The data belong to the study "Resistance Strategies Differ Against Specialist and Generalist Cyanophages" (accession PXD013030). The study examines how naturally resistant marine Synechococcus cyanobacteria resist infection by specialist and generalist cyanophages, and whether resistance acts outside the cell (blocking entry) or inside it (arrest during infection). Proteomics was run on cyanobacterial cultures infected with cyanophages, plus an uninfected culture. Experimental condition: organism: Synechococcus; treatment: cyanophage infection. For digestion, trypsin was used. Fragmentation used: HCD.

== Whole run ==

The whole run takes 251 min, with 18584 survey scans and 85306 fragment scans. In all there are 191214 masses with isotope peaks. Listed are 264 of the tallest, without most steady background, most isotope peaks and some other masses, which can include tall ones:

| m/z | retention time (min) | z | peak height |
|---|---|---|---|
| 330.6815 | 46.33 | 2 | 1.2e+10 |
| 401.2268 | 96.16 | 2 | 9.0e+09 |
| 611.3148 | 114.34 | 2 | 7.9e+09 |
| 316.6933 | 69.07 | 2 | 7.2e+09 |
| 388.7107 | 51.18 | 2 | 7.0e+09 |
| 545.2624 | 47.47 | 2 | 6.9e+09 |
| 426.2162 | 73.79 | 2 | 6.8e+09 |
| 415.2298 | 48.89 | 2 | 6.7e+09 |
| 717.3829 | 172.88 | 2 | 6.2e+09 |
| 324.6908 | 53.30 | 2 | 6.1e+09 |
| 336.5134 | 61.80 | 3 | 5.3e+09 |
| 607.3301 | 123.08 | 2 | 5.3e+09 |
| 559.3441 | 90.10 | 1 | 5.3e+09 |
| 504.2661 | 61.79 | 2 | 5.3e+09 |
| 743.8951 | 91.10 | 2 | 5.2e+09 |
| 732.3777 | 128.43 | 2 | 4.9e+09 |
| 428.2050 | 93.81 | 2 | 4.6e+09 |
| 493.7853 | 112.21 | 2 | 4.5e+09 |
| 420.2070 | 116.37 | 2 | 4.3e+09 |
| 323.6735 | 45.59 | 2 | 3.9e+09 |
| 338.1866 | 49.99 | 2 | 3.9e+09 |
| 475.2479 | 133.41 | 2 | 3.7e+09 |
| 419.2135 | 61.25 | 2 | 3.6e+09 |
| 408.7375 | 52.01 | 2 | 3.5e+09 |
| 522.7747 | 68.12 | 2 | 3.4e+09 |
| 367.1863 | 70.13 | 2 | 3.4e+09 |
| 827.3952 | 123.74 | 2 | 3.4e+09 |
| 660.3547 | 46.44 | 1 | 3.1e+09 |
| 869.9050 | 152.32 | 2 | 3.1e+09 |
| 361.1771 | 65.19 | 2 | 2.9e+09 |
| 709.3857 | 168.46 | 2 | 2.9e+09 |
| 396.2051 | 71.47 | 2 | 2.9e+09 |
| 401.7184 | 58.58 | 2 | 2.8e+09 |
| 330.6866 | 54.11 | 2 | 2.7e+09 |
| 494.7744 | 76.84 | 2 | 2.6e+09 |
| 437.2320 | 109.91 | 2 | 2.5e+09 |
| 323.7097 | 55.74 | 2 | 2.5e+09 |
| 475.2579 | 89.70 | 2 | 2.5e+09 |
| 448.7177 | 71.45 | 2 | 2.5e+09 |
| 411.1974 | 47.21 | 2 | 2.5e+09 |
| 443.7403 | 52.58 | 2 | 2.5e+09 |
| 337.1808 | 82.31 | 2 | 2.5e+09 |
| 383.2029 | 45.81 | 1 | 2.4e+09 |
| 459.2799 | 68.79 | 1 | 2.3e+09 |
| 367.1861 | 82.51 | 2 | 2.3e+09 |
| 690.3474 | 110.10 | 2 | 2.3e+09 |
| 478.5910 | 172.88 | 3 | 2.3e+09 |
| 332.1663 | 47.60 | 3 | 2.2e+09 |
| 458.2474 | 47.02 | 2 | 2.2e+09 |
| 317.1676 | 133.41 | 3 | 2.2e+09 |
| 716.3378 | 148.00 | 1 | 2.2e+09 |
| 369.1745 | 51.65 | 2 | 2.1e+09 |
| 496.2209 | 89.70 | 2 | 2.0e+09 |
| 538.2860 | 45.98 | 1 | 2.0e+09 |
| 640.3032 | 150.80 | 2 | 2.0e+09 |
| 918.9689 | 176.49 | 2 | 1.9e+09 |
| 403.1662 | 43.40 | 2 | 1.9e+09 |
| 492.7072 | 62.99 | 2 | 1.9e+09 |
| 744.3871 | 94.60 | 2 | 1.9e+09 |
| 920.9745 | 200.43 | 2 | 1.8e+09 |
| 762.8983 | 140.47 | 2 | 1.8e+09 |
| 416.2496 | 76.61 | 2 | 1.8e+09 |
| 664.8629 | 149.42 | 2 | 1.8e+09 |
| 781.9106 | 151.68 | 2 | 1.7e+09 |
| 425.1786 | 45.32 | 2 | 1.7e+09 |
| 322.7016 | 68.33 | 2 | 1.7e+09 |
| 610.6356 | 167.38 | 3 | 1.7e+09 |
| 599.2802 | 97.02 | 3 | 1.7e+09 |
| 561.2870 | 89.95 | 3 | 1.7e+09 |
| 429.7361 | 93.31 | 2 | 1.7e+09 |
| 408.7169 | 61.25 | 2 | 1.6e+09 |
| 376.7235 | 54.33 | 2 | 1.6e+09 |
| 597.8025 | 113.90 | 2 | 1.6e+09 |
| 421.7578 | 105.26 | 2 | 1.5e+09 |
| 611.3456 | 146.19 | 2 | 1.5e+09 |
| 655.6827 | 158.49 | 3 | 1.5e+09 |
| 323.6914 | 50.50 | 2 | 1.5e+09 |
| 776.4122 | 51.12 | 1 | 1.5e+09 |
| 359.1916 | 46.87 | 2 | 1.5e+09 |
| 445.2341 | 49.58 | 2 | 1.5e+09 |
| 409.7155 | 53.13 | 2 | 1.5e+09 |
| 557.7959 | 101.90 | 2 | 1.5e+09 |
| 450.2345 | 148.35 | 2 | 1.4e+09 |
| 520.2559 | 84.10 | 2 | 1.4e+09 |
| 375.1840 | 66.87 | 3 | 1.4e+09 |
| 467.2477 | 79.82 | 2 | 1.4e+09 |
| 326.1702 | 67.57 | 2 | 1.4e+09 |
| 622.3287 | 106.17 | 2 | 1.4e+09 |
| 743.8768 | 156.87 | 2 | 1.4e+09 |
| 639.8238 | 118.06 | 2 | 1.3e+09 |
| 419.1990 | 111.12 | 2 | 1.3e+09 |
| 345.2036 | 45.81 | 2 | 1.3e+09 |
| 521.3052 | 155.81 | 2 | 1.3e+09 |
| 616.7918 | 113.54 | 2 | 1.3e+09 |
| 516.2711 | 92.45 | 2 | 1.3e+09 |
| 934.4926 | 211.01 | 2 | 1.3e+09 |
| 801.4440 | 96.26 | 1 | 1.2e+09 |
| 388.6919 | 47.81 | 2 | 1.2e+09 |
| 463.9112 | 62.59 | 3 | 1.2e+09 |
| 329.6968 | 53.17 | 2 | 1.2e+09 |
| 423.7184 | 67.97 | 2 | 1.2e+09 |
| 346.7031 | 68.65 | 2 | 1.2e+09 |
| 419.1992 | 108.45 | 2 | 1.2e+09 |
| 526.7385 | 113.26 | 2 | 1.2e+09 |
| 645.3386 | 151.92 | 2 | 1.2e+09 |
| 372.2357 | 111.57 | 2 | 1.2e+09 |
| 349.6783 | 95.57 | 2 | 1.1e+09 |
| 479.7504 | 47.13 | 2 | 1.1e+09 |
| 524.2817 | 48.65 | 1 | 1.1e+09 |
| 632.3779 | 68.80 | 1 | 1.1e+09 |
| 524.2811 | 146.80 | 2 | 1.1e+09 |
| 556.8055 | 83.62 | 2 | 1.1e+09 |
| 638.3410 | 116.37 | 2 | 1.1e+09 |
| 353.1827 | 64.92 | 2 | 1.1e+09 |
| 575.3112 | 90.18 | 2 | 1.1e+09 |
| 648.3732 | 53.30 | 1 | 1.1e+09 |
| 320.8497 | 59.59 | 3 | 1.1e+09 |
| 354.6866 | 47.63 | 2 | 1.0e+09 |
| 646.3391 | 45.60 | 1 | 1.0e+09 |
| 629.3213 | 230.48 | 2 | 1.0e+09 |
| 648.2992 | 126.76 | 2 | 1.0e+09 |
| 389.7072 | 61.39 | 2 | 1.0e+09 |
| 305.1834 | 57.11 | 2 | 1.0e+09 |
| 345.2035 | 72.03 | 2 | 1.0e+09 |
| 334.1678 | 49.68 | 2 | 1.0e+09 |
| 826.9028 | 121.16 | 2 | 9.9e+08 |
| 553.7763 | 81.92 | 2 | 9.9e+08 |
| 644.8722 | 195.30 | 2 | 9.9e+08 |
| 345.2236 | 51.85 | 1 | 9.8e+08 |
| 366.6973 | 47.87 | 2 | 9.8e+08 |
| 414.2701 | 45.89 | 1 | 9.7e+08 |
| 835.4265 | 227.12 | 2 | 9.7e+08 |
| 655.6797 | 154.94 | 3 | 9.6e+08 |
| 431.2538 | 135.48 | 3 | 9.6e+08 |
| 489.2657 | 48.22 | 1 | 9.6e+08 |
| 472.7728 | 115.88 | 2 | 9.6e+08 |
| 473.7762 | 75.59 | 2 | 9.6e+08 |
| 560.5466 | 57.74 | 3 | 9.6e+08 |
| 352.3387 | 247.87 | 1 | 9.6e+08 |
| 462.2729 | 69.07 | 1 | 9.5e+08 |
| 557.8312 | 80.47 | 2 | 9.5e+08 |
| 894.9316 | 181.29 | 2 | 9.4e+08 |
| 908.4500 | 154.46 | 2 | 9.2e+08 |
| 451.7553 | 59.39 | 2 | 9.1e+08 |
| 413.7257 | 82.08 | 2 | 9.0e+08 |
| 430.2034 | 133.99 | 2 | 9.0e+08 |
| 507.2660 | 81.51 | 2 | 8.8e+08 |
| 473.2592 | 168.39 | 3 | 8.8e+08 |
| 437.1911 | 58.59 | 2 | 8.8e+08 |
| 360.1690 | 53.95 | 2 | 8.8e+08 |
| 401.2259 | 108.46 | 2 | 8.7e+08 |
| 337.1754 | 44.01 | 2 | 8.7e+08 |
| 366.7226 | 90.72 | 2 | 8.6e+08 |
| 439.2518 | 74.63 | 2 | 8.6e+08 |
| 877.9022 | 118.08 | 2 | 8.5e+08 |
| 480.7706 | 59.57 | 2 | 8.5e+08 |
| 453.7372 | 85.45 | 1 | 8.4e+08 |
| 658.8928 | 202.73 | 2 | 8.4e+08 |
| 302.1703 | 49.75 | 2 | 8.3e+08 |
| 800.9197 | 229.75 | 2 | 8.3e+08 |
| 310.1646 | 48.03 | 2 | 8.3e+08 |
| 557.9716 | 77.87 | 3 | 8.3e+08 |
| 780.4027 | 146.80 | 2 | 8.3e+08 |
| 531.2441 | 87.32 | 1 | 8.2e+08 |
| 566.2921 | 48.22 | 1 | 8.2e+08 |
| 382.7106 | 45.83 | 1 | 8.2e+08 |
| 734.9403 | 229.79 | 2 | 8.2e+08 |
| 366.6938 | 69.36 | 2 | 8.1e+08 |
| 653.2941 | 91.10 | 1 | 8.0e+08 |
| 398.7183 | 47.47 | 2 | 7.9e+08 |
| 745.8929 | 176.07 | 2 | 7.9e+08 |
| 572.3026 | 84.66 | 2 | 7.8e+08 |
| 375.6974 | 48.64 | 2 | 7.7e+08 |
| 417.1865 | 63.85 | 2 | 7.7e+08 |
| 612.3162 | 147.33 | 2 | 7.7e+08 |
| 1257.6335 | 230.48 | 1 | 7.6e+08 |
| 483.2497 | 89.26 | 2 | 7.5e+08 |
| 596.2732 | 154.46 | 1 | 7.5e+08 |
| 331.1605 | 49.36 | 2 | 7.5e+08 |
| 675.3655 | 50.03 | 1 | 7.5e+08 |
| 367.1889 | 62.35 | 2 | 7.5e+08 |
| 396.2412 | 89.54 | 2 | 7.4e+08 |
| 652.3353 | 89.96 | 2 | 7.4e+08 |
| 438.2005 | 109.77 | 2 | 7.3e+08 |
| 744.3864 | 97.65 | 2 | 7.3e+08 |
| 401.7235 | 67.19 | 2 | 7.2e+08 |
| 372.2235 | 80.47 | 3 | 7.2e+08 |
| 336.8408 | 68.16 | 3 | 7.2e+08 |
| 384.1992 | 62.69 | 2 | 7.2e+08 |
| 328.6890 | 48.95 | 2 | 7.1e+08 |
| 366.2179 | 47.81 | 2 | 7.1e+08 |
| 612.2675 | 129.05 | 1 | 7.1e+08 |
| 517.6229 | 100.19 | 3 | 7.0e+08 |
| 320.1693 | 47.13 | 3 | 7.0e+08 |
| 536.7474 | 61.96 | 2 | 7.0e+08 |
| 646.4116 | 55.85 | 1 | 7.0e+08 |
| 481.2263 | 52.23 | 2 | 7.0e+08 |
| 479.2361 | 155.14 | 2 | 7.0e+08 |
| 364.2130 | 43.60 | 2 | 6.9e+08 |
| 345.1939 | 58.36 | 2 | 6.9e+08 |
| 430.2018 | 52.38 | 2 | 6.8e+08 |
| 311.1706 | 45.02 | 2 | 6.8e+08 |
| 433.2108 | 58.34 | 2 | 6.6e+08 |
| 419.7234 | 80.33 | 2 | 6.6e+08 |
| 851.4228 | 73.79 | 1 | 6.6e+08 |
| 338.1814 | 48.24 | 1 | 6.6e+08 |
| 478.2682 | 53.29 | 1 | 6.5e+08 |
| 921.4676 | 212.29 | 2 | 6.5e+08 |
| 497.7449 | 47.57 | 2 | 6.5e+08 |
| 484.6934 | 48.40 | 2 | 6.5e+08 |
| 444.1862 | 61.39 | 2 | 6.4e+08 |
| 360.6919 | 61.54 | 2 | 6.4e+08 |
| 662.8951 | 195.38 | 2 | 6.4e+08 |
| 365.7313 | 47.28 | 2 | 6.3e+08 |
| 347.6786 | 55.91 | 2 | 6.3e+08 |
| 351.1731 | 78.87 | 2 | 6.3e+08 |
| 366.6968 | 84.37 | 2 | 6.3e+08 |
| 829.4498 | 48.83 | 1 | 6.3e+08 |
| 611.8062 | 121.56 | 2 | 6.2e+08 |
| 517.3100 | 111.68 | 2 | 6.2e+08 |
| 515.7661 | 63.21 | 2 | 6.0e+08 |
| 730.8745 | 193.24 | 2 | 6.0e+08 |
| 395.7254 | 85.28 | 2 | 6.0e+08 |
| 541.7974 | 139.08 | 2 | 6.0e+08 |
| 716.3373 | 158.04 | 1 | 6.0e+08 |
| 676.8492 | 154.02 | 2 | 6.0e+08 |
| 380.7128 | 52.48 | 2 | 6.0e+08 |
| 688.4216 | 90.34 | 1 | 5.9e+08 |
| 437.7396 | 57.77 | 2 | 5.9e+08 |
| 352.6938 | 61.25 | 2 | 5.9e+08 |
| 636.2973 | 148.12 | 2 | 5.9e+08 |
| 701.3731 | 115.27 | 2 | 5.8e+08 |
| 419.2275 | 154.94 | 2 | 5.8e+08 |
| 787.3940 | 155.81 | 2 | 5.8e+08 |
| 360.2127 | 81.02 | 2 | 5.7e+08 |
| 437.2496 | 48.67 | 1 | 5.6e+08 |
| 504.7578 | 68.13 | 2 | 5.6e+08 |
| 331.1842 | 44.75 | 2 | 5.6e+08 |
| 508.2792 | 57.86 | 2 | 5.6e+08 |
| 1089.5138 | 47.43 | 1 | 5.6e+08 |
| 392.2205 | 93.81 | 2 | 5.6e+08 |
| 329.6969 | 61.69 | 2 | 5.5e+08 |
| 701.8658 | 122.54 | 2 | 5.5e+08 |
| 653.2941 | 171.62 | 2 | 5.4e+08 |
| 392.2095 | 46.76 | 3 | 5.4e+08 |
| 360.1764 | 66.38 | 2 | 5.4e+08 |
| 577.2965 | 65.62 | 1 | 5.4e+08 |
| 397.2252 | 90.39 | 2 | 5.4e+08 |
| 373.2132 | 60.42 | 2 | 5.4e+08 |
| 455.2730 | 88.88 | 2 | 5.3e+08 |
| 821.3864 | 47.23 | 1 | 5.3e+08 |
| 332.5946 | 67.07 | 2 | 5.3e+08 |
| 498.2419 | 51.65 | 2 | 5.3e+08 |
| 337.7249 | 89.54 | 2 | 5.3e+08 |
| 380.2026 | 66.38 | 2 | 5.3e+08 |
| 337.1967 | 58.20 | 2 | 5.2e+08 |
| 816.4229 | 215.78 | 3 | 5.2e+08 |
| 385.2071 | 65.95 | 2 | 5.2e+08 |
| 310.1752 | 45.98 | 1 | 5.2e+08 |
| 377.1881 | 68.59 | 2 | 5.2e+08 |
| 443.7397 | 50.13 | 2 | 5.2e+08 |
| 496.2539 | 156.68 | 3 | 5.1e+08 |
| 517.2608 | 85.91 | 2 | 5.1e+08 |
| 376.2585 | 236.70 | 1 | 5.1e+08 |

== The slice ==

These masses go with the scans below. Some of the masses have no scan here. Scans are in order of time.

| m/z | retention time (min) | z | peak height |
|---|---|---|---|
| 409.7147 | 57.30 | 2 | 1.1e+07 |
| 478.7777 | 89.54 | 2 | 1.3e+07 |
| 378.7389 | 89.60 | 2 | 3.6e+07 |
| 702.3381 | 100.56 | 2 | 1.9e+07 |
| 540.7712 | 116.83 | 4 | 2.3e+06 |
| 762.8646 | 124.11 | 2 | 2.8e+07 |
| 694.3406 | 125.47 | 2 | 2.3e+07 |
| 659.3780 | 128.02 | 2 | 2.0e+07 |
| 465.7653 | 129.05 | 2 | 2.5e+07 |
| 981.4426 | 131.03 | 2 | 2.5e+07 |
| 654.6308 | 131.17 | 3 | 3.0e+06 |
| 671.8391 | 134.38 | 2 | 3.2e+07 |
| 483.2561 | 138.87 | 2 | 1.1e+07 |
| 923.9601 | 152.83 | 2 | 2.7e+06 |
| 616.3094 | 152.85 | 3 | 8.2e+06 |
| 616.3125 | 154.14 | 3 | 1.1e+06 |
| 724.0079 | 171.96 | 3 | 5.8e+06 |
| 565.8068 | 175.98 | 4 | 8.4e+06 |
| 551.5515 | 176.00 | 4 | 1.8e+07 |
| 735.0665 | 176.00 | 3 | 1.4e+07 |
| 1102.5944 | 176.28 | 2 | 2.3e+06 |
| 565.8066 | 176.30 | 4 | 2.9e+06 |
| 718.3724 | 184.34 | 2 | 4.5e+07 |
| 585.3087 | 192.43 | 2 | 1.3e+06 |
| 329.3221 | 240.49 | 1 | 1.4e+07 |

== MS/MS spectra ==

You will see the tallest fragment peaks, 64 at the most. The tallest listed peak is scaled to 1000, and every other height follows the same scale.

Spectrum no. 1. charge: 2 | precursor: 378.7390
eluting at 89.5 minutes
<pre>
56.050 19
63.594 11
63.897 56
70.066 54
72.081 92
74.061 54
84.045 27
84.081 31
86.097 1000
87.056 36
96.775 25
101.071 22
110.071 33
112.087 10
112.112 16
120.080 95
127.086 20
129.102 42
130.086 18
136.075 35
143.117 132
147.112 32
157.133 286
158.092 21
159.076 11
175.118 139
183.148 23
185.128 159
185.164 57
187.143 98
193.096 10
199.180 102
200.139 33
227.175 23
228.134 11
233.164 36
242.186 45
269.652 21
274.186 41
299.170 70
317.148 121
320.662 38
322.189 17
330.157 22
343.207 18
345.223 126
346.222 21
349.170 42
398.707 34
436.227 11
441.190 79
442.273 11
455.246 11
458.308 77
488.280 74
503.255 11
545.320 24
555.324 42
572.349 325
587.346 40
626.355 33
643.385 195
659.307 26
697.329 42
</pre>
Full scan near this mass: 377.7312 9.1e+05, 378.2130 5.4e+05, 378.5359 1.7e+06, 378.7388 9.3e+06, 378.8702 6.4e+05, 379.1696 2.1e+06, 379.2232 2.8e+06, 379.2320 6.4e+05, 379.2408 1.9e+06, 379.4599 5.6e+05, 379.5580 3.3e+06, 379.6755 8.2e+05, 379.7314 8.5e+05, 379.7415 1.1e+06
Fragment assignments:
175.118 y1+
274.186 y2+
345.223 y3+
458.308 y4+
572.349 y5+
643.385 y6+
185.128 b2+
299.170 b3+
158.092 y1-NH3+
555.324 y5-NH3+
626.355 y6-NH3+
157.133 a2+
200.139 int(NL-CO)
228.134 int(NL)
72.081 immonium V
86.097 immonium L/I
87.056 immonium N
112.087 immonium R-NH3
Peptide: LANLAVR
Conf.: 0.95
Alternative assignments: nothing close

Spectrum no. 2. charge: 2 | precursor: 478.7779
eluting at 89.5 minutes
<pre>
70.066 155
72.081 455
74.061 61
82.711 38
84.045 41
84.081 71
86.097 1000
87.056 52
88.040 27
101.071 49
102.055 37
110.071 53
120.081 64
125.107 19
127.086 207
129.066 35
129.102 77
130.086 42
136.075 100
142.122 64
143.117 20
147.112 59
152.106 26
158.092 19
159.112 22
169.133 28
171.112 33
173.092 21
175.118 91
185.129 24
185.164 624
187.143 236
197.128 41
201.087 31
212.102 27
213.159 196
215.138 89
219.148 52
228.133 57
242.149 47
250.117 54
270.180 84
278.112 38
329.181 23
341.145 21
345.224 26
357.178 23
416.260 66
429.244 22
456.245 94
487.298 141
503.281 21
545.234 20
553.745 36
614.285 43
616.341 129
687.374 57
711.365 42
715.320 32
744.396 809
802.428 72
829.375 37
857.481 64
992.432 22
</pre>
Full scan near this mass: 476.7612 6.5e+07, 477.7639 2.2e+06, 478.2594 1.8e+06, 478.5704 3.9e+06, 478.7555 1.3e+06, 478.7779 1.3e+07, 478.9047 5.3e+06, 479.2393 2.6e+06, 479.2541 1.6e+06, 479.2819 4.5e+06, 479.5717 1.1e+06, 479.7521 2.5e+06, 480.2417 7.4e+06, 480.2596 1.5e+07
Fragment assignments:
175.118 y1+
345.224 y3+
416.260 y4+
487.298 y5+
616.341 y6+
687.374 y7+
744.396 y8+
857.481 y9+
429.244 y9++
213.159 b2+
270.180 b3+
158.092 y1-NH3+
185.164 a2+
101.071 int(GA-CO)
129.066 int(GA)
143.117 int(LG-CO)
171.112 int(LG)
173.092 int(AE-CO)
201.087 int(AE)
242.149 int(LGA)
72.081 immonium V
84.045 immonium E-H2O
86.097 immonium L/I
102.055 immonium E
Peptide: VLGAEAAAVR
Conf.: 0.99
Alternative assignments: nothing close

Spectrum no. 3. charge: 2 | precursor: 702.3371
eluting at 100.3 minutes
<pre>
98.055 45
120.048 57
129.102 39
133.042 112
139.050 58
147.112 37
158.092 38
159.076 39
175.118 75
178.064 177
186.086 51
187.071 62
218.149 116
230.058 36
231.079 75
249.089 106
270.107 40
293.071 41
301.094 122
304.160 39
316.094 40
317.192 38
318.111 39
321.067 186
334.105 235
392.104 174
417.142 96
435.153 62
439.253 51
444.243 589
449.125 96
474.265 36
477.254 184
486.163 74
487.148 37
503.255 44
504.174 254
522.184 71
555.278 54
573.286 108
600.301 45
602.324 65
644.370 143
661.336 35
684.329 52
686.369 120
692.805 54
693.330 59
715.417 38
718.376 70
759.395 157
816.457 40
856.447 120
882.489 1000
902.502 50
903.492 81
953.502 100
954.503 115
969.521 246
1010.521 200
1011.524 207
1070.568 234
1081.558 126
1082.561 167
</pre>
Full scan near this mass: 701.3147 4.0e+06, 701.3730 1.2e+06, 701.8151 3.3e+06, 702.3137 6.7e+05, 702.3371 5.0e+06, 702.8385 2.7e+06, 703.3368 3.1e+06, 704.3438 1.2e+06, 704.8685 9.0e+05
Fragment assignments:
147.112 y1+
218.149 y2+
444.243 y4+
573.286 y5+
686.369 y6+
882.489 y8+
969.521 y9+
1070.568 y10+
187.071 b2+
334.105 b3+
435.153 b4+
522.184 b5+
129.102 y1-H2O+
555.278 y5-H2O+
600.301 y11-H2O++
270.107 b3-CH4SO+
316.094 b3-H2O+
417.142 b4-H2O+
504.174 b5-H2O+
159.076 a2+
693.330 prec-H2O++
231.079 int(M[Oxidation]T-H2O)
249.089 int(M[Oxidation]T)
439.253 int(PVLE)
Peptide: DAM[Oxidation]TSPVLEPEAK
Conf.: 0.99
Alternative assignments: nothing close

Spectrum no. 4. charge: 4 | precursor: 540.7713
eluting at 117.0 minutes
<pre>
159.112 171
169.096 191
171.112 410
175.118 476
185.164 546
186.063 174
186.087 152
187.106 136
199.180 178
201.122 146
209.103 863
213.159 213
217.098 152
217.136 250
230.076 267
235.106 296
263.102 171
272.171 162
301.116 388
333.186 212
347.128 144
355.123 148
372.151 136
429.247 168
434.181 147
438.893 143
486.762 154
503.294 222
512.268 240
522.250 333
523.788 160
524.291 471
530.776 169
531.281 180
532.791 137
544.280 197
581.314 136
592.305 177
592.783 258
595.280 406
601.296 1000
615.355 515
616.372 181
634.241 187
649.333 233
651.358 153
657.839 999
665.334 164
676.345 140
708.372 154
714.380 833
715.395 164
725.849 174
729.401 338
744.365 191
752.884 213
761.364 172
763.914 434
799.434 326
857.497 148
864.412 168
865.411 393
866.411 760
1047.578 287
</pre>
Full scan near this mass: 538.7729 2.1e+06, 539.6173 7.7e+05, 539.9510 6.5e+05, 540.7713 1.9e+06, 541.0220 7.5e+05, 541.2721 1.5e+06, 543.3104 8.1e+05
Fragment assignments:
175.118 y1+
333.186 y3+
615.355 y5+
729.401 y6+
857.497 y7+
429.247 y7++
486.762 y8++
544.280 y9++
601.296 y10++
657.839 y11++
438.893 y11+++
714.380 y12++
763.914 y13++
799.434 y14++
263.102 b2+
634.241 b6+
592.783 y10-NH3++
235.106 a2+
171.112 int(AV)
185.164 int(VI-CO)
186.087 int(NA)
213.159 int(VI)
230.076 int(DN)
372.151 int(DNAA)
Peptide: FDDNAAVIINDDKNPK[Carbamidomethyl]GTR
Conf.: 0.70
Alternative assignments: none of these (confidence 0.30)

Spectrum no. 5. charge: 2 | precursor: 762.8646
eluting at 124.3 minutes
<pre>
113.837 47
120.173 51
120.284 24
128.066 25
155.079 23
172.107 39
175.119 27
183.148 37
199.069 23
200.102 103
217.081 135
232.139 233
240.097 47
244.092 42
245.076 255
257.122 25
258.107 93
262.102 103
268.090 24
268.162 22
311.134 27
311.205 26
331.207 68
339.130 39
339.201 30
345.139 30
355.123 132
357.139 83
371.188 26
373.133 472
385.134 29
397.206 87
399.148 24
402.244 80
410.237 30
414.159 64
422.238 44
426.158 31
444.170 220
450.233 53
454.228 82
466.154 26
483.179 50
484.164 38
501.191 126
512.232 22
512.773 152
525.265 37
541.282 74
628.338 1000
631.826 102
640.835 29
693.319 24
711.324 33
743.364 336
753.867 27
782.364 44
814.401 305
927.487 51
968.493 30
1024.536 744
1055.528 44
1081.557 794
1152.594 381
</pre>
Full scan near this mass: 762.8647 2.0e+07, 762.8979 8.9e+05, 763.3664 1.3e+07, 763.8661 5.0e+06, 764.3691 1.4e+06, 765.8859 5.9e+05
Fragment assignments:
175.119 y1+
232.139 y2+
331.207 y3+
402.244 y4+
628.338 y6+
743.364 y7+
814.401 y8+
927.487 y9+
1024.536 y10+
512.773 y10++
1081.557 y11+
541.282 y11++
1152.594 y12+
640.835 y13++
245.076 b2+
373.133 b3+
444.170 b4+
501.191 b5+
711.324 b7+
782.364 b8+
631.826 y13-H2O++
355.123 b3-H2O+
426.158 b4-H2O+
483.179 b5-H2O+
484.164 b5-NH3+
693.319 b7-H2O+
217.081 a2+
345.139 a3+
155.079 int(GP)
172.107 int(QA-CO)
200.102 int(QA)
240.097 int(EQ-H2O)
257.122 int(QAG)
258.107 int(EQ)
268.162 int(GPL)
339.201 int(AGPL)
397.206 int(PLAD)
454.228 int(PEAVG)
Peptide: DEQAGPLADPEAVGR
Conf.: 0.99
Alternative assignments: nothing close

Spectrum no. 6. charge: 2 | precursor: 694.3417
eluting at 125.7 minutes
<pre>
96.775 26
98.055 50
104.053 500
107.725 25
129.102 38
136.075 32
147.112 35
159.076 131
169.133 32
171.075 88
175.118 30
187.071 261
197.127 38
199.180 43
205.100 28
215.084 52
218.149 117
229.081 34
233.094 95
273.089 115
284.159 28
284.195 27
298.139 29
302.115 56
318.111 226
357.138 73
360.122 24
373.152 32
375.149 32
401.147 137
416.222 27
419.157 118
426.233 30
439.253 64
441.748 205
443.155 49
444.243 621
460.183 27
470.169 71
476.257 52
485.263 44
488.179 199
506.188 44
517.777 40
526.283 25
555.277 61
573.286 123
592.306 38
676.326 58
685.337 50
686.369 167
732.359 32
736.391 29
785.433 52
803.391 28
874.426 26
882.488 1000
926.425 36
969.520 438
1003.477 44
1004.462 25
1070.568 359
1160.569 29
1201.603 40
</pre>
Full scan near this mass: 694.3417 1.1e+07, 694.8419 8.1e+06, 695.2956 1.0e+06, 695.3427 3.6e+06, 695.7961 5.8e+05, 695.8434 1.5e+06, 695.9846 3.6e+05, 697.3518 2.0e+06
Relative to scan 3, this peptide measures about 15.99 Da lighter. The peaks in common include scan 3's y1+, y2+, y4+, y5+, y6+, y8+, y9+ and y10+. Shifted by that mass: scan 3's b3+ to 318.111, b4+ to 419.157, b5+ to 506.188.
Fragment assignments:
147.112 y1+
218.149 y2+
444.243 y4+
573.286 y5+
686.369 y6+
785.433 y7+
882.488 y8+
441.748 y8++
969.520 y9+
485.263 y9++
1070.568 y10+
1201.603 y11+
187.071 b2+
318.111 b3+
419.157 b4+
506.188 b5+
129.102 y1-H2O+
426.233 y4-H2O+
555.277 y5-H2O+
476.257 y9-H2O++
592.306 y11-H2O++
401.147 b4-H2O+
488.179 b5-H2O+
926.425 b9-H2O+
159.076 a2+
685.337 prec-H2O++
169.133 int(PV-CO)
197.127 int(PV)
205.100 int(MT-CO)
215.084 int(MT-H2O)
233.094 int(MT)
284.159 int(SPV)
298.139 int(PEA)
439.253 int(PVLE)
104.053 immonium M
Peptide: DAMTSPVLEPEAK
Conf.: 0.99
Alternative assignments: nothing close

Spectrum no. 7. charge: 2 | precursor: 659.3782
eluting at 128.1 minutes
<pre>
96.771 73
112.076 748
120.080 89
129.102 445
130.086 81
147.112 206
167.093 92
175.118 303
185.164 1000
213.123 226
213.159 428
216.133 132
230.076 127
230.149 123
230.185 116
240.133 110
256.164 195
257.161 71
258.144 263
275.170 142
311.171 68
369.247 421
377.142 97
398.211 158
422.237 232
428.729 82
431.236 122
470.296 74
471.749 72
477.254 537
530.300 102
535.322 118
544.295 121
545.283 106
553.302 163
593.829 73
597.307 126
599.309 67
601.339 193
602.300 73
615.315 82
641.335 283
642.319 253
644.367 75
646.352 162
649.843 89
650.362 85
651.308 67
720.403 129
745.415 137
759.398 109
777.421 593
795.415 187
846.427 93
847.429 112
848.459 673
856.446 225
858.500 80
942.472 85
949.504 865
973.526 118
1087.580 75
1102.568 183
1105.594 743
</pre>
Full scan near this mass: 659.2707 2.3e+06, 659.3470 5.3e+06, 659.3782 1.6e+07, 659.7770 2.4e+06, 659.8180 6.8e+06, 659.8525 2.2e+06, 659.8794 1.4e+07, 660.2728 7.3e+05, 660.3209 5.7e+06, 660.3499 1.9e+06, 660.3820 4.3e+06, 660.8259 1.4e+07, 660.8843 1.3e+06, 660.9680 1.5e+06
Fragment assignments:
147.112 y1+
275.170 y2+
422.237 y3+
535.322 y4+
720.403 y6+
777.421 y7+
848.459 y8+
1105.594 y10+
553.302 y10++
213.159 b2+
470.296 b4+
129.102 y1-H2O+
130.086 y1-NH3+
257.161 y2-H2O+
258.144 y2-NH3+
646.352 y5-NH3+
185.164 a2+
120.080 immonium F
Peptide: IVKQ[Deamidated]AGGQLFQK
Conf.: 0.90
Alternative assignments: nothing close

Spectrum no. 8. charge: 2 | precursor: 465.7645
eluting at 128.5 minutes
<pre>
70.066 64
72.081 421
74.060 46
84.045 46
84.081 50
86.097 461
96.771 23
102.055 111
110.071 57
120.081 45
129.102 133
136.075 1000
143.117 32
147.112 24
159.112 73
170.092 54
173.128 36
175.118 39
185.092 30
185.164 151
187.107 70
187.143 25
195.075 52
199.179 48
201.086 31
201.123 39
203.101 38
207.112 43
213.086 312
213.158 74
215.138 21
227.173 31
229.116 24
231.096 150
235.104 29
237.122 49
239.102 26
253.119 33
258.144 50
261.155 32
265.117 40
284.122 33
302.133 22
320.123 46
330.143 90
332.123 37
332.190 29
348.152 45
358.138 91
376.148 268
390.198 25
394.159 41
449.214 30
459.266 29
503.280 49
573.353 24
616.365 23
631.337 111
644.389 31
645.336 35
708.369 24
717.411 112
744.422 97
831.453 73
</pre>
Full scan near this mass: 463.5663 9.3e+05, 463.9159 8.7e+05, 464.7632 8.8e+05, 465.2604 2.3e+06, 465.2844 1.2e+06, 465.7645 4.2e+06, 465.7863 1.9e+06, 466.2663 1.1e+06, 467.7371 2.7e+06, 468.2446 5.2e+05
Fragment assignments:
147.112 y1+
261.155 y3+
332.190 y4+
631.337 y7+
744.422 y8+
831.453 y9+
187.107 b2+
129.102 y1-H2O+
159.112 a2+
258.144 int(SLG)
72.081 immonium V
84.045 immonium E-H2O
84.081 immonium K-NH3
86.097 immonium L/I
102.055 immonium E
Peptide: VSLGELAGGK
Conf.: 0.99
Alternative assignments: nothing close

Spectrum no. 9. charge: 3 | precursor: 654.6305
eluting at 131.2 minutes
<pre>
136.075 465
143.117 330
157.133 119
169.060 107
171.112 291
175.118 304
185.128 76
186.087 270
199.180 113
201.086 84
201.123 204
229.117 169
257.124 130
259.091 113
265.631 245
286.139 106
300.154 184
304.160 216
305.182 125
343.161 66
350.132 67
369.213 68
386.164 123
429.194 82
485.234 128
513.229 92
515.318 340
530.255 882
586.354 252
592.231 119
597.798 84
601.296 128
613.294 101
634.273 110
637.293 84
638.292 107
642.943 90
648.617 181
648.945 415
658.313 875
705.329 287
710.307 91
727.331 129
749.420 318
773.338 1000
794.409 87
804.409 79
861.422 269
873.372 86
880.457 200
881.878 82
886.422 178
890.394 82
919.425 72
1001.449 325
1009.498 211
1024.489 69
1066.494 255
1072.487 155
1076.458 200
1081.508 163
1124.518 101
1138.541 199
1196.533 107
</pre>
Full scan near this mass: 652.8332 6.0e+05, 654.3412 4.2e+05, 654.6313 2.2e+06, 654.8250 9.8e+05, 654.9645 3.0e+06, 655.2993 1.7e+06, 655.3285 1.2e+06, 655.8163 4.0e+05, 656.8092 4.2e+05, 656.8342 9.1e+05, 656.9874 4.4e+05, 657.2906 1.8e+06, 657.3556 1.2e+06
Fragment assignments:
175.118 y1+
304.160 y2+
530.255 y4+
265.631 y4++
601.296 y5+
658.313 y6+
773.338 y7+
886.422 y8+
1001.449 y9+
1072.487 y10+
186.087 b2+
257.124 b3+
386.164 b4+
485.234 b5+
613.294 b6+
727.331 b7+
890.394 b8+
1076.458 b10+
513.229 y4-NH3+
169.060 b2-NH3+
710.307 b7-NH3+
873.372 b8-NH3+
201.086 int(AE)
201.123 int(EV-CO)
229.117 int(EV)
259.091 int(EE)
286.139 int(IDG)
300.154 int(AEV)
350.132 int(YAD)
136.075 immonium Y
Peptide: GQAEVQNYADIDGAPEER
Conf.: 0.99
Alternative assignments: nothing close

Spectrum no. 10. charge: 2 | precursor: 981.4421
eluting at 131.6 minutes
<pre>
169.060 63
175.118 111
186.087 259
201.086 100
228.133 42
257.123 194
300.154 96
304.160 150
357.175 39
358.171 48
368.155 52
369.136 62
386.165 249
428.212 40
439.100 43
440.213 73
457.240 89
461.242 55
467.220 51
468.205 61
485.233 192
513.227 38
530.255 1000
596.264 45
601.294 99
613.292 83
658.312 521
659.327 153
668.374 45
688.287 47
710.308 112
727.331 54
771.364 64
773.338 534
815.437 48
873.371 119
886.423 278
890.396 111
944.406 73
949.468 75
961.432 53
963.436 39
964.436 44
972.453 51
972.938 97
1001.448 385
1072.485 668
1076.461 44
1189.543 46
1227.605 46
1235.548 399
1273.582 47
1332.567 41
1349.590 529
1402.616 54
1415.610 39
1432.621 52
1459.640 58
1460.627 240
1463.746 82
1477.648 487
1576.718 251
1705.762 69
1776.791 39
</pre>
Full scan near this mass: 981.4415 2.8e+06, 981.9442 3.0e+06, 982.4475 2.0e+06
Same neutral mass as scan 9, in a different charge state and at about the same time. Shared peaks include that scan's y2+, y4+, y5+, y6+, y7+, y8+, y9+ and y10+.
Fragment assignments:
175.118 y1+
304.160 y2+
530.255 y4+
601.294 y5+
658.312 y6+
773.338 y7+
886.423 y8+
1001.448 y9+
1072.485 y10+
1235.548 y11+
1349.590 y12+
1477.648 y13+
1576.718 y14+
1705.762 y15+
1776.791 y16+
186.087 b2+
257.123 b3+
386.165 b4+
485.233 b5+
613.292 b6+
727.331 b7+
890.396 b8+
961.432 b9+
1076.461 b10+
1189.543 b11+
1432.621 b14+
513.227 y4-NH3+
1332.567 y12-NH3+
1459.640 y13-H2O+
1460.627 y13-NH3+
169.060 b2-NH3+
368.155 b4-H2O+
369.136 b4-NH3+
467.220 b5-H2O+
468.205 b5-NH3+
596.264 b6-NH3+
710.308 b7-NH3+
873.371 b8-NH3+
944.406 b9-NH3+
1415.610 b14-NH3+
358.171 a4+
457.240 a5+
201.086 int(AE)
228.133 int(VQ)
300.154 int(AEV)
357.175 int(EVQ)
428.212 int(QAEV)
Peptide: GQAEVQNYADIDGAPEER
Conf.: 0.99
Alternative assignments: nothing close

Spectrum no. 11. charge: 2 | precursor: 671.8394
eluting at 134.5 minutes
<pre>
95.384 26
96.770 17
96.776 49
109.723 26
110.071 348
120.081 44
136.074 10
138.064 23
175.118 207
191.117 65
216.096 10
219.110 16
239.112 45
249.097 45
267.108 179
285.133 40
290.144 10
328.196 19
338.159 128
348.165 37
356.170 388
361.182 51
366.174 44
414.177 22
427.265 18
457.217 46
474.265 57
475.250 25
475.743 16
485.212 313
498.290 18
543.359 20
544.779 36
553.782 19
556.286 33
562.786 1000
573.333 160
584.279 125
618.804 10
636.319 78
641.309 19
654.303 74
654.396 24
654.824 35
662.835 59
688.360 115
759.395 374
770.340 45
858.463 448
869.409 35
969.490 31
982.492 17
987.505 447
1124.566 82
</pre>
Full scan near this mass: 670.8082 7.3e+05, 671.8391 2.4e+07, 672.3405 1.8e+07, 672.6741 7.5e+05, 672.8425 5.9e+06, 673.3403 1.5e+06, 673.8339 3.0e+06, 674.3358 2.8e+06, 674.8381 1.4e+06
Fragment assignments:
175.118 y1+
290.144 y2+
361.182 y3+
474.265 y4+
573.333 y5+
688.360 y6+
759.395 y7+
858.463 y8+
987.505 y9+
1124.566 y10+
562.786 y10++
636.319 y11++
219.110 b2+
356.170 b3+
485.212 b4+
584.279 b5+
770.340 b7+
869.409 b8+
982.492 b9+
969.490 y9-H2O+
553.782 y10-H2O++
338.159 b3-H2O+
191.117 a2+
457.217 a4+
556.286 a5+
662.835 prec-H2O++
239.112 int(HE-CO)
249.097 int(HE-H2O)
267.108 int(HE)
285.133 int(FH)
348.165 int(HEV-H2O)
366.174 int(HEV)
414.177 int(FHE)
110.071 immonium H
120.081 immonium F
Peptide: AFHEVADVIADR
Conf.: 0.99
Alternative assignments: nothing close

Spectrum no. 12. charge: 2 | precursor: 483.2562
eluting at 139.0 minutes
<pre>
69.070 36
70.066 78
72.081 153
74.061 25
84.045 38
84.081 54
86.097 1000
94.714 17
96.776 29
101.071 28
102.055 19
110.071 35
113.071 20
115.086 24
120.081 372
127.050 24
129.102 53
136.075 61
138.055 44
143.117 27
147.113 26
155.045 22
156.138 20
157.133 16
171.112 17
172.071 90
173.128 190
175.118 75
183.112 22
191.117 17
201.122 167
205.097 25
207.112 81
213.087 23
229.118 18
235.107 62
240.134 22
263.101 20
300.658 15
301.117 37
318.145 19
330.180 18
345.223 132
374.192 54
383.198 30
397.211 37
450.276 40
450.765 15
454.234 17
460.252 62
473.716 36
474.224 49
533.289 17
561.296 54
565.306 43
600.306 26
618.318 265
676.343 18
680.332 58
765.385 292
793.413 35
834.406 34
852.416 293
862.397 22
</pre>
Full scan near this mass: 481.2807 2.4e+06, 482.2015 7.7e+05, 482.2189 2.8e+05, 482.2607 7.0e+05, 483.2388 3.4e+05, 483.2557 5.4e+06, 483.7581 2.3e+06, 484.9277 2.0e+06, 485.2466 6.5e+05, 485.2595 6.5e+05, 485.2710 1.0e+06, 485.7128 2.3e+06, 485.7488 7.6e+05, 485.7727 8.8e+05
Fragment assignments:
175.118 y1+
345.223 y3+
460.252 y4+
561.296 y5+
618.318 y6+
765.385 y7+
383.198 y7++
852.416 y8+
201.122 b2+
600.306 y6-H2O+
300.658 y6-H2O++
374.192 y7-H2O++
834.406 y8-H2O+
183.112 b2-H2O+
330.180 b3-H2O+
173.128 a2+
143.117 int(GL-CO)
171.112 int(GL)
205.097 int(FG)
207.112 int(SF-CO)
235.107 int(SF)
74.061 immonium T
86.097 immonium L/I
120.081 immonium F
Peptide: ISFGTDGLR
Conf.: 0.99
Alternative assignments: nothing close

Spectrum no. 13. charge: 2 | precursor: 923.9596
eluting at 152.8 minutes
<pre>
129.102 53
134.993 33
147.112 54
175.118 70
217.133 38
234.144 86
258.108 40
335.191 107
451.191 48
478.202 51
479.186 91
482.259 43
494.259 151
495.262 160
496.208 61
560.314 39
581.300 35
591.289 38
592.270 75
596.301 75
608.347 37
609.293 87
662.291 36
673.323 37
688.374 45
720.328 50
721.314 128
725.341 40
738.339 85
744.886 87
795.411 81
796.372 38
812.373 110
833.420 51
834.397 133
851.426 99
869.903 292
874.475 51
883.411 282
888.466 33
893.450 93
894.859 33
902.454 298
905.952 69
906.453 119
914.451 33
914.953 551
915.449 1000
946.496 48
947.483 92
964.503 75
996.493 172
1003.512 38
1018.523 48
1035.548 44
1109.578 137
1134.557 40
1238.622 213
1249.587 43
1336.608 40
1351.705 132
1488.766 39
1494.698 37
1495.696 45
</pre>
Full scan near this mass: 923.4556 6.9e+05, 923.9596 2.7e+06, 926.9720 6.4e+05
Fragment assignments:
147.112 y1+
234.144 y2+
335.191 y3+
482.259 y4+
596.301 y5+
725.341 y6+
812.373 y7+
883.411 y8+
996.493 y9+
1109.578 y10+
1238.622 y11+
1351.705 y12+
1488.766 y13+
744.886 y13++
795.411 y14++
258.108 b2+
496.208 b4+
609.293 b5+
738.339 b6+
851.426 b7+
964.503 b8+
1035.548 b9+
129.102 y1-H2O+
478.202 b4-H2O+
479.186 b4-NH3+
591.289 b5-H2O+
592.270 b5-NH3+
720.328 b6-H2O+
721.314 b6-NH3+
833.420 b7-H2O+
834.397 b7-NH3+
946.496 b8-H2O+
947.483 b8-NH3+
1018.523 b9-NH3+
1495.696 b13-NH3+
581.300 a5+
914.953 prec-H2O++
915.449 prec-NH3++
Peptide: QETHLELIASENFTSK
Conf.: 0.99
Alternative assignments: nothing close

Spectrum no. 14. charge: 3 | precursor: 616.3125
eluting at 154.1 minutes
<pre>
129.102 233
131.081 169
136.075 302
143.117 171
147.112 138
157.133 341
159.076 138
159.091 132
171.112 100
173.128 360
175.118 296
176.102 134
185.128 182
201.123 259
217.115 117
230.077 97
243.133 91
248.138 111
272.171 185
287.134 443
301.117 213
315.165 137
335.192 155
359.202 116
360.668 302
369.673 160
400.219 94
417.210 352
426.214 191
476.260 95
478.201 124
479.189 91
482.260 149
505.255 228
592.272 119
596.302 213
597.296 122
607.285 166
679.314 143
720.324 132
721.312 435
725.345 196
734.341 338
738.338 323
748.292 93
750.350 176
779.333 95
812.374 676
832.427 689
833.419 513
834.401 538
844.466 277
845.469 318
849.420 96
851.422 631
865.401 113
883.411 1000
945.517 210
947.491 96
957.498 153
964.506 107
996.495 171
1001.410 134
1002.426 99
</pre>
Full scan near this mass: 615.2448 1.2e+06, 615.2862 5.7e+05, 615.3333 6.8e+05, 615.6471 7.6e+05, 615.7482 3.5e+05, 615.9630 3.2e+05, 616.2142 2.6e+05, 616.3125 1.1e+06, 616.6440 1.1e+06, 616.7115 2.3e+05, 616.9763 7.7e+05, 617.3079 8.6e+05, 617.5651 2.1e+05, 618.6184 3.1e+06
Same neutral mass as scan 13, at another charge. Recurring here: scan 13's y1+, y3+, y4+, y5+, y6+, y7+, y8+ and y9+.
Fragment assignments:
147.112 y1+
335.192 y3+
482.260 y4+
596.302 y5+
725.345 y6+
812.374 y7+
883.411 y8+
996.495 y9+
738.338 b6+
369.673 b6++
851.422 b7+
426.214 b7++
964.506 b8+
129.102 y1-H2O+
217.115 y2-NH3+
865.401 y8-H2O+
478.201 b4-H2O+
479.189 b4-NH3+
592.272 b5-NH3+
720.324 b6-H2O+
721.312 b6-NH3+
360.668 b6-H2O++
833.419 b7-H2O+
834.401 b7-NH3+
417.210 b7-H2O++
131.081 int(AS-CO)
157.133 int(IA-CO)
159.076 int(AS)
185.128 int(IA)
243.133 int(LE)
Peptide: QETHLELIASENFTSK
Conf.: 0.99
Alternative assignments: nothing close

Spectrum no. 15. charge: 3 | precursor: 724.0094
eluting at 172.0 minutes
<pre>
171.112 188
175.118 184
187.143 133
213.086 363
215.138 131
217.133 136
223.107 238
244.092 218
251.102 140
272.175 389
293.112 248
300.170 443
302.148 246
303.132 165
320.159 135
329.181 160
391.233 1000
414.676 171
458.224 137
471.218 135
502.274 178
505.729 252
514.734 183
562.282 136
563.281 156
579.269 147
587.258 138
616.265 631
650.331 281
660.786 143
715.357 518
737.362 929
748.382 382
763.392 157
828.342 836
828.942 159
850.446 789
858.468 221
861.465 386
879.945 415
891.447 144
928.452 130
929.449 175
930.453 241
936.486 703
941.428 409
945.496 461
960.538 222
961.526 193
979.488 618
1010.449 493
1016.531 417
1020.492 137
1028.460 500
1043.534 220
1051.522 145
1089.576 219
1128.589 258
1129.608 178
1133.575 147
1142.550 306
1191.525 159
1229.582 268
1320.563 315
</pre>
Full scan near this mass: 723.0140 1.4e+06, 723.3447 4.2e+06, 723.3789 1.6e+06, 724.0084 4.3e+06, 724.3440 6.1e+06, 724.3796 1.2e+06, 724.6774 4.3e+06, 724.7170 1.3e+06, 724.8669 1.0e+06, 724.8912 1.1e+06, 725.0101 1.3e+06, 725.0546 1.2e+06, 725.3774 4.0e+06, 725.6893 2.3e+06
Fragment assignments:
391.233 y3+
650.331 y5+
737.362 y6+
850.446 y7+
979.488 y8+
1142.550 y9+
1229.582 y10+
616.265 b5+
828.342 b7+
414.676 b7++
941.428 b8+
471.218 b8++
1028.460 b9+
514.734 b9++
1191.525 b10+
1320.563 b11+
660.786 b11++
1010.449 b9-H2O+
505.729 b9-H2O++
587.258 b10-H2O++
213.086 int(PD)
223.107 int(SY-CO)
244.092 int(EN)
251.102 int(SY)
293.112 int(YE)
Peptide: ERSENPDLSYEISMQPFK
Conf.: 0.99
Alternative assignments: nothing close

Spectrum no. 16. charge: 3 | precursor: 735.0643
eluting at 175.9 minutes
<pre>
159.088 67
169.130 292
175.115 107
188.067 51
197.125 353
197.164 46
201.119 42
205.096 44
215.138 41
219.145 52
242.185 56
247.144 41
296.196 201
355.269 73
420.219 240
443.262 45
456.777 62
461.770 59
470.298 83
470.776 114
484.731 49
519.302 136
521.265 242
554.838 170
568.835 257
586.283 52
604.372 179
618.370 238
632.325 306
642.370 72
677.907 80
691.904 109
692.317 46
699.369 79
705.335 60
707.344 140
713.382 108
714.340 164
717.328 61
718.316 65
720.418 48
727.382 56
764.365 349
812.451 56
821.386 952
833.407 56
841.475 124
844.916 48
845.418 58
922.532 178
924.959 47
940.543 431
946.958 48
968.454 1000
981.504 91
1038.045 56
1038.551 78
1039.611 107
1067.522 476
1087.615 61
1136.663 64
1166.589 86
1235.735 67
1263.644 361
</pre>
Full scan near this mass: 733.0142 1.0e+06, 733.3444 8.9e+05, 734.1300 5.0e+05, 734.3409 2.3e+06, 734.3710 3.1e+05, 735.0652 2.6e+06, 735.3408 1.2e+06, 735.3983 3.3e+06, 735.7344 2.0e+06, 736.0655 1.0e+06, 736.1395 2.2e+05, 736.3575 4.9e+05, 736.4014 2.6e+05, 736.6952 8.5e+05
Fragment assignments:
420.219 y4+
521.265 y5+
707.344 y6+
764.365 y7+
821.386 y8+
968.454 y9+
484.731 y9++
1067.522 y10+
1166.589 y11+
1263.644 y12+
632.325 y12++
924.959 y17++
981.504 y18++
1038.045 y19++
242.185 b2+
355.269 b3+
470.298 b4+
713.382 b6+
841.475 b7+
940.543 b8+
470.776 b8++
519.302 b9++
1136.663 b10+
568.835 b10++
1235.735 b11+
618.370 b11++
691.904 b12++
720.418 b13++
922.532 b8-H2O+
461.770 b8-H2O++
205.096 int(FG)
247.144 int(VF)
296.196 int(VPV)
443.262 int(PVVF)
1038.551 y19++ M+1
Peptide: KLIDQDKVPVVFGGWTSASR
Conf.: 0.99
Alternative assignments: nothing close

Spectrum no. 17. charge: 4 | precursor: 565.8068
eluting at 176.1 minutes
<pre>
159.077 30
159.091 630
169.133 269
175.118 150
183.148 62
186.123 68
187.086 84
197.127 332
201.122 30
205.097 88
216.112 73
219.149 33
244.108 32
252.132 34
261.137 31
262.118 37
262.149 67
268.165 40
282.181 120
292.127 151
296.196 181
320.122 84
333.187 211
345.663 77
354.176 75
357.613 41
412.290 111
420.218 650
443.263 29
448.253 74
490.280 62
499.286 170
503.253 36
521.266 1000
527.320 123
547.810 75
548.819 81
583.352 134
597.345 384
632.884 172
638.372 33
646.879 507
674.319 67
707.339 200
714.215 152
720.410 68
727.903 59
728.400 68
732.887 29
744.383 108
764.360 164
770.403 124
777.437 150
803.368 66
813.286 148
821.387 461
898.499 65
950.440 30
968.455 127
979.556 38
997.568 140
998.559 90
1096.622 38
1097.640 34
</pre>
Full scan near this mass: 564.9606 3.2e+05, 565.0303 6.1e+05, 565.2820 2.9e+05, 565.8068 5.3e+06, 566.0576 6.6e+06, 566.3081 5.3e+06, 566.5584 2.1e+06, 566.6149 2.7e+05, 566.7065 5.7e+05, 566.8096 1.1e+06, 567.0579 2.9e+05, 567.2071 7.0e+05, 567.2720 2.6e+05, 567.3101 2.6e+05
Fragment assignments:
175.118 y1+
262.149 y2+
333.187 y3+
420.218 y4+
521.266 y5+
261.137 y5++
707.339 y6+
354.176 y6++
764.360 y7+
821.387 y8+
968.455 y9+
412.290 b3+
527.320 b4+
770.403 b6+
898.499 b7+
997.568 b8+
499.286 b8++
547.810 b9++
597.345 b10++
646.879 b11++
720.410 b12++
777.437 b14++
503.253 y5-H2O+
252.132 y5-H2O++
345.663 y6-NH3++
803.368 y8-H2O+
950.440 y9-H2O+
282.181 b2-NH3+
979.556 b8-H2O+
490.280 b8-H2O++
638.372 b11-NH3++
159.077 int(SA)
169.133 int(VP-CO)
197.127 int(VP)
205.097 int(FG)
216.112 int(GW-CO)
244.108 int(GW)
262.118 int(FGG)
296.196 int(VPV)
443.263 int(PVVF)
159.091 immonium W
Peptide: K[Carbamidomethyl]LIDQDKVPVVFGGWTSASR
Conf.: 0.45
Alternative assignments: [Carbamidomethyl]-KLIDQDKVPVVFGGWTSASR (confidence 0.45)
The site of the modification is ambiguous.

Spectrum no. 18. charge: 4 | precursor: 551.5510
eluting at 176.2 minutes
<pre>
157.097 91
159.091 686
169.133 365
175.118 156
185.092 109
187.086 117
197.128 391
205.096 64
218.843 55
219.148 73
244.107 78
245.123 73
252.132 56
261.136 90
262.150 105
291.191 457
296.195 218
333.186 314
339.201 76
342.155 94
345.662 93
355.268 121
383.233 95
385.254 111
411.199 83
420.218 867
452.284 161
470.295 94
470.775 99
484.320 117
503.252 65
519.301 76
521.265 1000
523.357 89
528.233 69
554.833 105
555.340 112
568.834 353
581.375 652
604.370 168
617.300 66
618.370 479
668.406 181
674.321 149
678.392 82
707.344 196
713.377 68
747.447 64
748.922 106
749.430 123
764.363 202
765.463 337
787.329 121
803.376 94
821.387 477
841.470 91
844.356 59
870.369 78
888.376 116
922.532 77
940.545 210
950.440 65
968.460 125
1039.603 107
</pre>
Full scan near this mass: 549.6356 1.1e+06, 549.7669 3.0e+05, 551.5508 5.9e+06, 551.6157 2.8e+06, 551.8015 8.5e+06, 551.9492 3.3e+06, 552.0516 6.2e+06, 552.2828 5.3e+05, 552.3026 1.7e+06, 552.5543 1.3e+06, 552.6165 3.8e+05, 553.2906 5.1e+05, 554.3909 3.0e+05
The same neutral mass as scan 16, in a different charge state and at about the same time. Recurring here: scan 16's b10++, b11++, y4+, y5+, y6+, y7+, y8+ and y9+.
Fragment assignments:
175.118 y1+
262.150 y2+
333.186 y3+
420.218 y4+
521.265 y5+
261.136 y5++
707.344 y6+
764.363 y7+
821.387 y8+
411.199 y8++
968.460 y9+
355.268 b3+
470.295 b4+
713.377 b6+
841.470 b7+
940.545 b8+
470.775 b8++
519.301 b9++
568.834 b10++
618.370 b11++
748.922 b14++
245.123 y2-NH3+
503.252 y5-H2O+
252.132 y5-H2O++
345.662 y6-NH3++
803.376 y8-H2O+
950.440 y9-H2O+
169.133 b3-H2O++
452.284 b4-H2O+
922.532 b8-H2O+
197.128 int(VP)
205.096 int(FG)
244.107 int(GW)
296.195 int(VPV)
159.091 immonium W
749.430 b14++ M+1
Peptide: KLIDQDKVPVVFGGWTSASR
Conf.: 0.99
Alternative assignments: nothing close

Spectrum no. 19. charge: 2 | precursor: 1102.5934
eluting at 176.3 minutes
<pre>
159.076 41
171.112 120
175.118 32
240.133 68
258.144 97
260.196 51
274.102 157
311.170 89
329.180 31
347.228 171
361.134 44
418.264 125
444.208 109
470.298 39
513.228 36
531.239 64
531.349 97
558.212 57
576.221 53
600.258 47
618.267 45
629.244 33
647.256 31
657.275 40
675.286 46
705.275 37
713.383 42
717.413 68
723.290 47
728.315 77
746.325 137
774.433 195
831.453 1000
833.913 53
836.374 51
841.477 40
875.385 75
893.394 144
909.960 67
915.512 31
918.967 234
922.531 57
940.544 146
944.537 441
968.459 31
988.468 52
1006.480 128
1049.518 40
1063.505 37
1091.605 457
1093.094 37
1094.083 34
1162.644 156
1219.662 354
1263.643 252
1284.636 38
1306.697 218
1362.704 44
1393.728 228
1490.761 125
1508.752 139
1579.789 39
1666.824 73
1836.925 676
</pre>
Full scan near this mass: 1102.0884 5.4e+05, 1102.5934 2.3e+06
Fragment assignments:
175.118 y1+
968.459 y9+
1263.643 y12+
1362.704 y13+
470.298 b4+
713.383 b6+
841.477 b7+
940.544 b8+
1049.518 y10-H2O+
922.531 b8-H2O+
1093.094 prec-H2O++
Peptide: KLIDQDKVPVVFGGWTSASR isolated at M+1
Conf.: 0.70
Alternative assignments: none of these (confidence 0.30)

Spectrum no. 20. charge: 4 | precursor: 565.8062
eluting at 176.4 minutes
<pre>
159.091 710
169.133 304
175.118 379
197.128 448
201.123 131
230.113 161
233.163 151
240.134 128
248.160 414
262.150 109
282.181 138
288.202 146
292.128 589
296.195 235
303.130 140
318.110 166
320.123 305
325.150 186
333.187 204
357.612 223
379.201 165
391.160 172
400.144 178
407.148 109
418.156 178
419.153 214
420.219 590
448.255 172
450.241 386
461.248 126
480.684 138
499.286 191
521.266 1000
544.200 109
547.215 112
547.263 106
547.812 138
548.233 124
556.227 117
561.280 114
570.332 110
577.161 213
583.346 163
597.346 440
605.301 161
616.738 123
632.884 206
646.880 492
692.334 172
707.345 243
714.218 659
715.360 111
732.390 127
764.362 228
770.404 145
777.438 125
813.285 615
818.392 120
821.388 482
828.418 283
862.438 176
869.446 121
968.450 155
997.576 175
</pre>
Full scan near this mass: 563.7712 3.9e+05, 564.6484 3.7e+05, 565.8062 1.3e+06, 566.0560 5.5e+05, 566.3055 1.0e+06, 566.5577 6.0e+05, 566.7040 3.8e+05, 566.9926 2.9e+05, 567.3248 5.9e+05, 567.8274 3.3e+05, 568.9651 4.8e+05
Fragment assignments:
175.118 y1+
262.150 y2+
333.187 y3+
420.219 y4+
521.266 y5+
707.345 y6+
764.362 y7+
821.388 y8+
968.450 y9+
770.404 b6+
499.286 b8++
547.812 b9++
597.346 b10++
646.880 b11++
777.438 b14++
282.181 b2-NH3+
296.195 int(VPV)
159.091 immonium W
Peptide: [Carbamidomethyl]-KLIDQDKVPVVFGGWTSASR
Conf.: 0.40
Alternative assignments: K[Carbamidomethyl]LIDQDKVPVVFGGWTSASR (confidence 0.30); none of these (confidence 0.30)
The site of the modification is ambiguous.

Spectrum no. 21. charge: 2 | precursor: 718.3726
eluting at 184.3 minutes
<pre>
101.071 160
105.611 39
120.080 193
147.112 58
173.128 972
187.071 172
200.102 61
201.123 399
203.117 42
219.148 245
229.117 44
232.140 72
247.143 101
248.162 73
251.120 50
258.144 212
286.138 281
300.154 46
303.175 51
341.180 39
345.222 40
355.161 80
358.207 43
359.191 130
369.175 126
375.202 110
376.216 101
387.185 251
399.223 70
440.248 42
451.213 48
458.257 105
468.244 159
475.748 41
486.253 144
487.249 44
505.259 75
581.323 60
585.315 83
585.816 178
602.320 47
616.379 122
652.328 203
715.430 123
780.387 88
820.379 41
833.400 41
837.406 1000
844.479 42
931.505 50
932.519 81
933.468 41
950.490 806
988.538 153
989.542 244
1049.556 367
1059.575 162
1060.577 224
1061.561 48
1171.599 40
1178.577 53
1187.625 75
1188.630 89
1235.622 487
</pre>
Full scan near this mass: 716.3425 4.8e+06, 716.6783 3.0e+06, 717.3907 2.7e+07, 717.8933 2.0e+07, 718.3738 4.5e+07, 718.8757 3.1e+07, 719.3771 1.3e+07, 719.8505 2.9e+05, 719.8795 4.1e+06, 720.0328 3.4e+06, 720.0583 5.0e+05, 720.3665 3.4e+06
Fragment assignments:
147.112 y1+
248.162 y2+
376.216 y3+
505.259 y4+
652.328 y5+
780.387 y6+
837.406 y7+
950.490 y8+
475.748 y8++
1049.556 y9+
1235.622 y11+
201.123 b2+
258.144 b3+
387.185 b4+
486.253 b5+
358.207 y3-H2O+
359.191 y3-NH3+
487.249 y4-H2O+
820.379 y7-NH3+
933.468 y8-NH3+
369.175 b4-H2O+
468.244 b5-H2O+
581.323 b6-H2O+
173.128 a2+
458.257 a5+
187.071 int(GE)
229.117 int(EV)
286.138 int(GEV)
300.154 int(IGE)
399.223 int(IGEV)
101.071 immonium Q
120.080 immonium F
Peptide: SIGEVLGQFEQTK
Conf.: 0.99
Alternative assignments: nothing close
Probable second peptide in the scan: FVQAGSEVSALLGR/2 at m/z 717.39, with y2+ 232.140, b2+ 247.143, y3+ 345.222, b3+ 375.202, y6+ 616.379, y8+ 844.479, y10+ 988.538, y11+ 1059.575, y12+ 1187.625

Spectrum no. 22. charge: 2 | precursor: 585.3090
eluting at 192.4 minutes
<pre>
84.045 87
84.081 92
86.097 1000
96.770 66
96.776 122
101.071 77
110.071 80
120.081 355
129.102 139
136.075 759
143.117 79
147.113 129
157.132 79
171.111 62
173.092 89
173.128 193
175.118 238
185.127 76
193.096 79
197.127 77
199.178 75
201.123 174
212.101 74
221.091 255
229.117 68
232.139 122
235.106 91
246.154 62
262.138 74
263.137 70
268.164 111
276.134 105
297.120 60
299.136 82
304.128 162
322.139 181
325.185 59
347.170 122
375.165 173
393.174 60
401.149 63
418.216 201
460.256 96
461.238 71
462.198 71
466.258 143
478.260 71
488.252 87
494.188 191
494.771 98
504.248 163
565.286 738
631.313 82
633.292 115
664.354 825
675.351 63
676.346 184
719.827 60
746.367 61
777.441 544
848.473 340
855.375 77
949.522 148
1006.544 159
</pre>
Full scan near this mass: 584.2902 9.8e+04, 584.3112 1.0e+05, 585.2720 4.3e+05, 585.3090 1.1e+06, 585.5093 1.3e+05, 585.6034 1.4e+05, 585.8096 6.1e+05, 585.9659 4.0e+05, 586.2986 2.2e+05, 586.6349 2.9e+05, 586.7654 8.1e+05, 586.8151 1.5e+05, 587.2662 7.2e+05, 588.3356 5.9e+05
Fragment assignments:
175.118 y1+
232.139 y2+
418.216 y3+
565.286 y4+
664.354 y5+
777.441 y6+
848.473 y7+
949.522 y8+
1006.544 y9+
221.091 b2+
322.139 b3+
393.174 b4+
466.258 y8-H2O++
494.771 y9-H2O++
304.128 b3-H2O+
375.165 b4-H2O+
488.252 b5-H2O+
193.096 a2+
157.132 int(AL-CO)
173.092 int(TA)
185.127 int(AL)
86.097 immonium L/I
120.081 immonium F
136.075 immonium Y
Peptide: YGTALVFWGR
Conf.: 0.99
Alternative assignments: nothing close

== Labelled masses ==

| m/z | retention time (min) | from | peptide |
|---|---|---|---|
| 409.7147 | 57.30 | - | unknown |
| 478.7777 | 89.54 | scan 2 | VLGAEAAAVR |
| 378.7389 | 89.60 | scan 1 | LANLAVR |
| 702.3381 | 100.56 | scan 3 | DAM[Oxidation]TSPVLEPEAK |
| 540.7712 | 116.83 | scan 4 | FDDNAAVIINDDKNPK[Carbamidomethyl]GTR (uncertain) |
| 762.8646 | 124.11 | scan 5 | DEQAGPLADPEAVGR |
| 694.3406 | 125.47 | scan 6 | DAMTSPVLEPEAK |
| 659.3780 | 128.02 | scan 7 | IVKQ[Deamidated]AGGQLFQK |
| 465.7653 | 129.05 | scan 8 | VSLGELAGGK |
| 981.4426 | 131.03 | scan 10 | GQAEVQNYADIDGAPEER |
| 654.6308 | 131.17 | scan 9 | GQAEVQNYADIDGAPEER |
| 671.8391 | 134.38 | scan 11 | AFHEVADVIADR |
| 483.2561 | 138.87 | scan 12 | ISFGTDGLR |
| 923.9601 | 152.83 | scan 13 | QETHLELIASENFTSK |
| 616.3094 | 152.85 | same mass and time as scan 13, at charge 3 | QETHLELIASENFTSK |
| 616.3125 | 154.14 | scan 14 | QETHLELIASENFTSK |
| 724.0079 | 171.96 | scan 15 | ERSENPDLSYEISMQPFK |
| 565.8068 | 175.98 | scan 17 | K[Carbamidomethyl]LIDQDKVPVVFGGWTSASR (site uncertain) |
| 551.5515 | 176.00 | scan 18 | KLIDQDKVPVVFGGWTSASR |
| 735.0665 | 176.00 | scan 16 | KLIDQDKVPVVFGGWTSASR |
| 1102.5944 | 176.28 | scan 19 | KLIDQDKVPVVFGGWTSASR isolated at M+1 (uncertain) |
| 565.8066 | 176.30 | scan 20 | [Carbamidomethyl]-KLIDQDKVPVVFGGWTSASR (only a guess) |
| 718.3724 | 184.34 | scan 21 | SIGEVLGQFEQTK |
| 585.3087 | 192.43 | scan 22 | YGTALVFWGR |
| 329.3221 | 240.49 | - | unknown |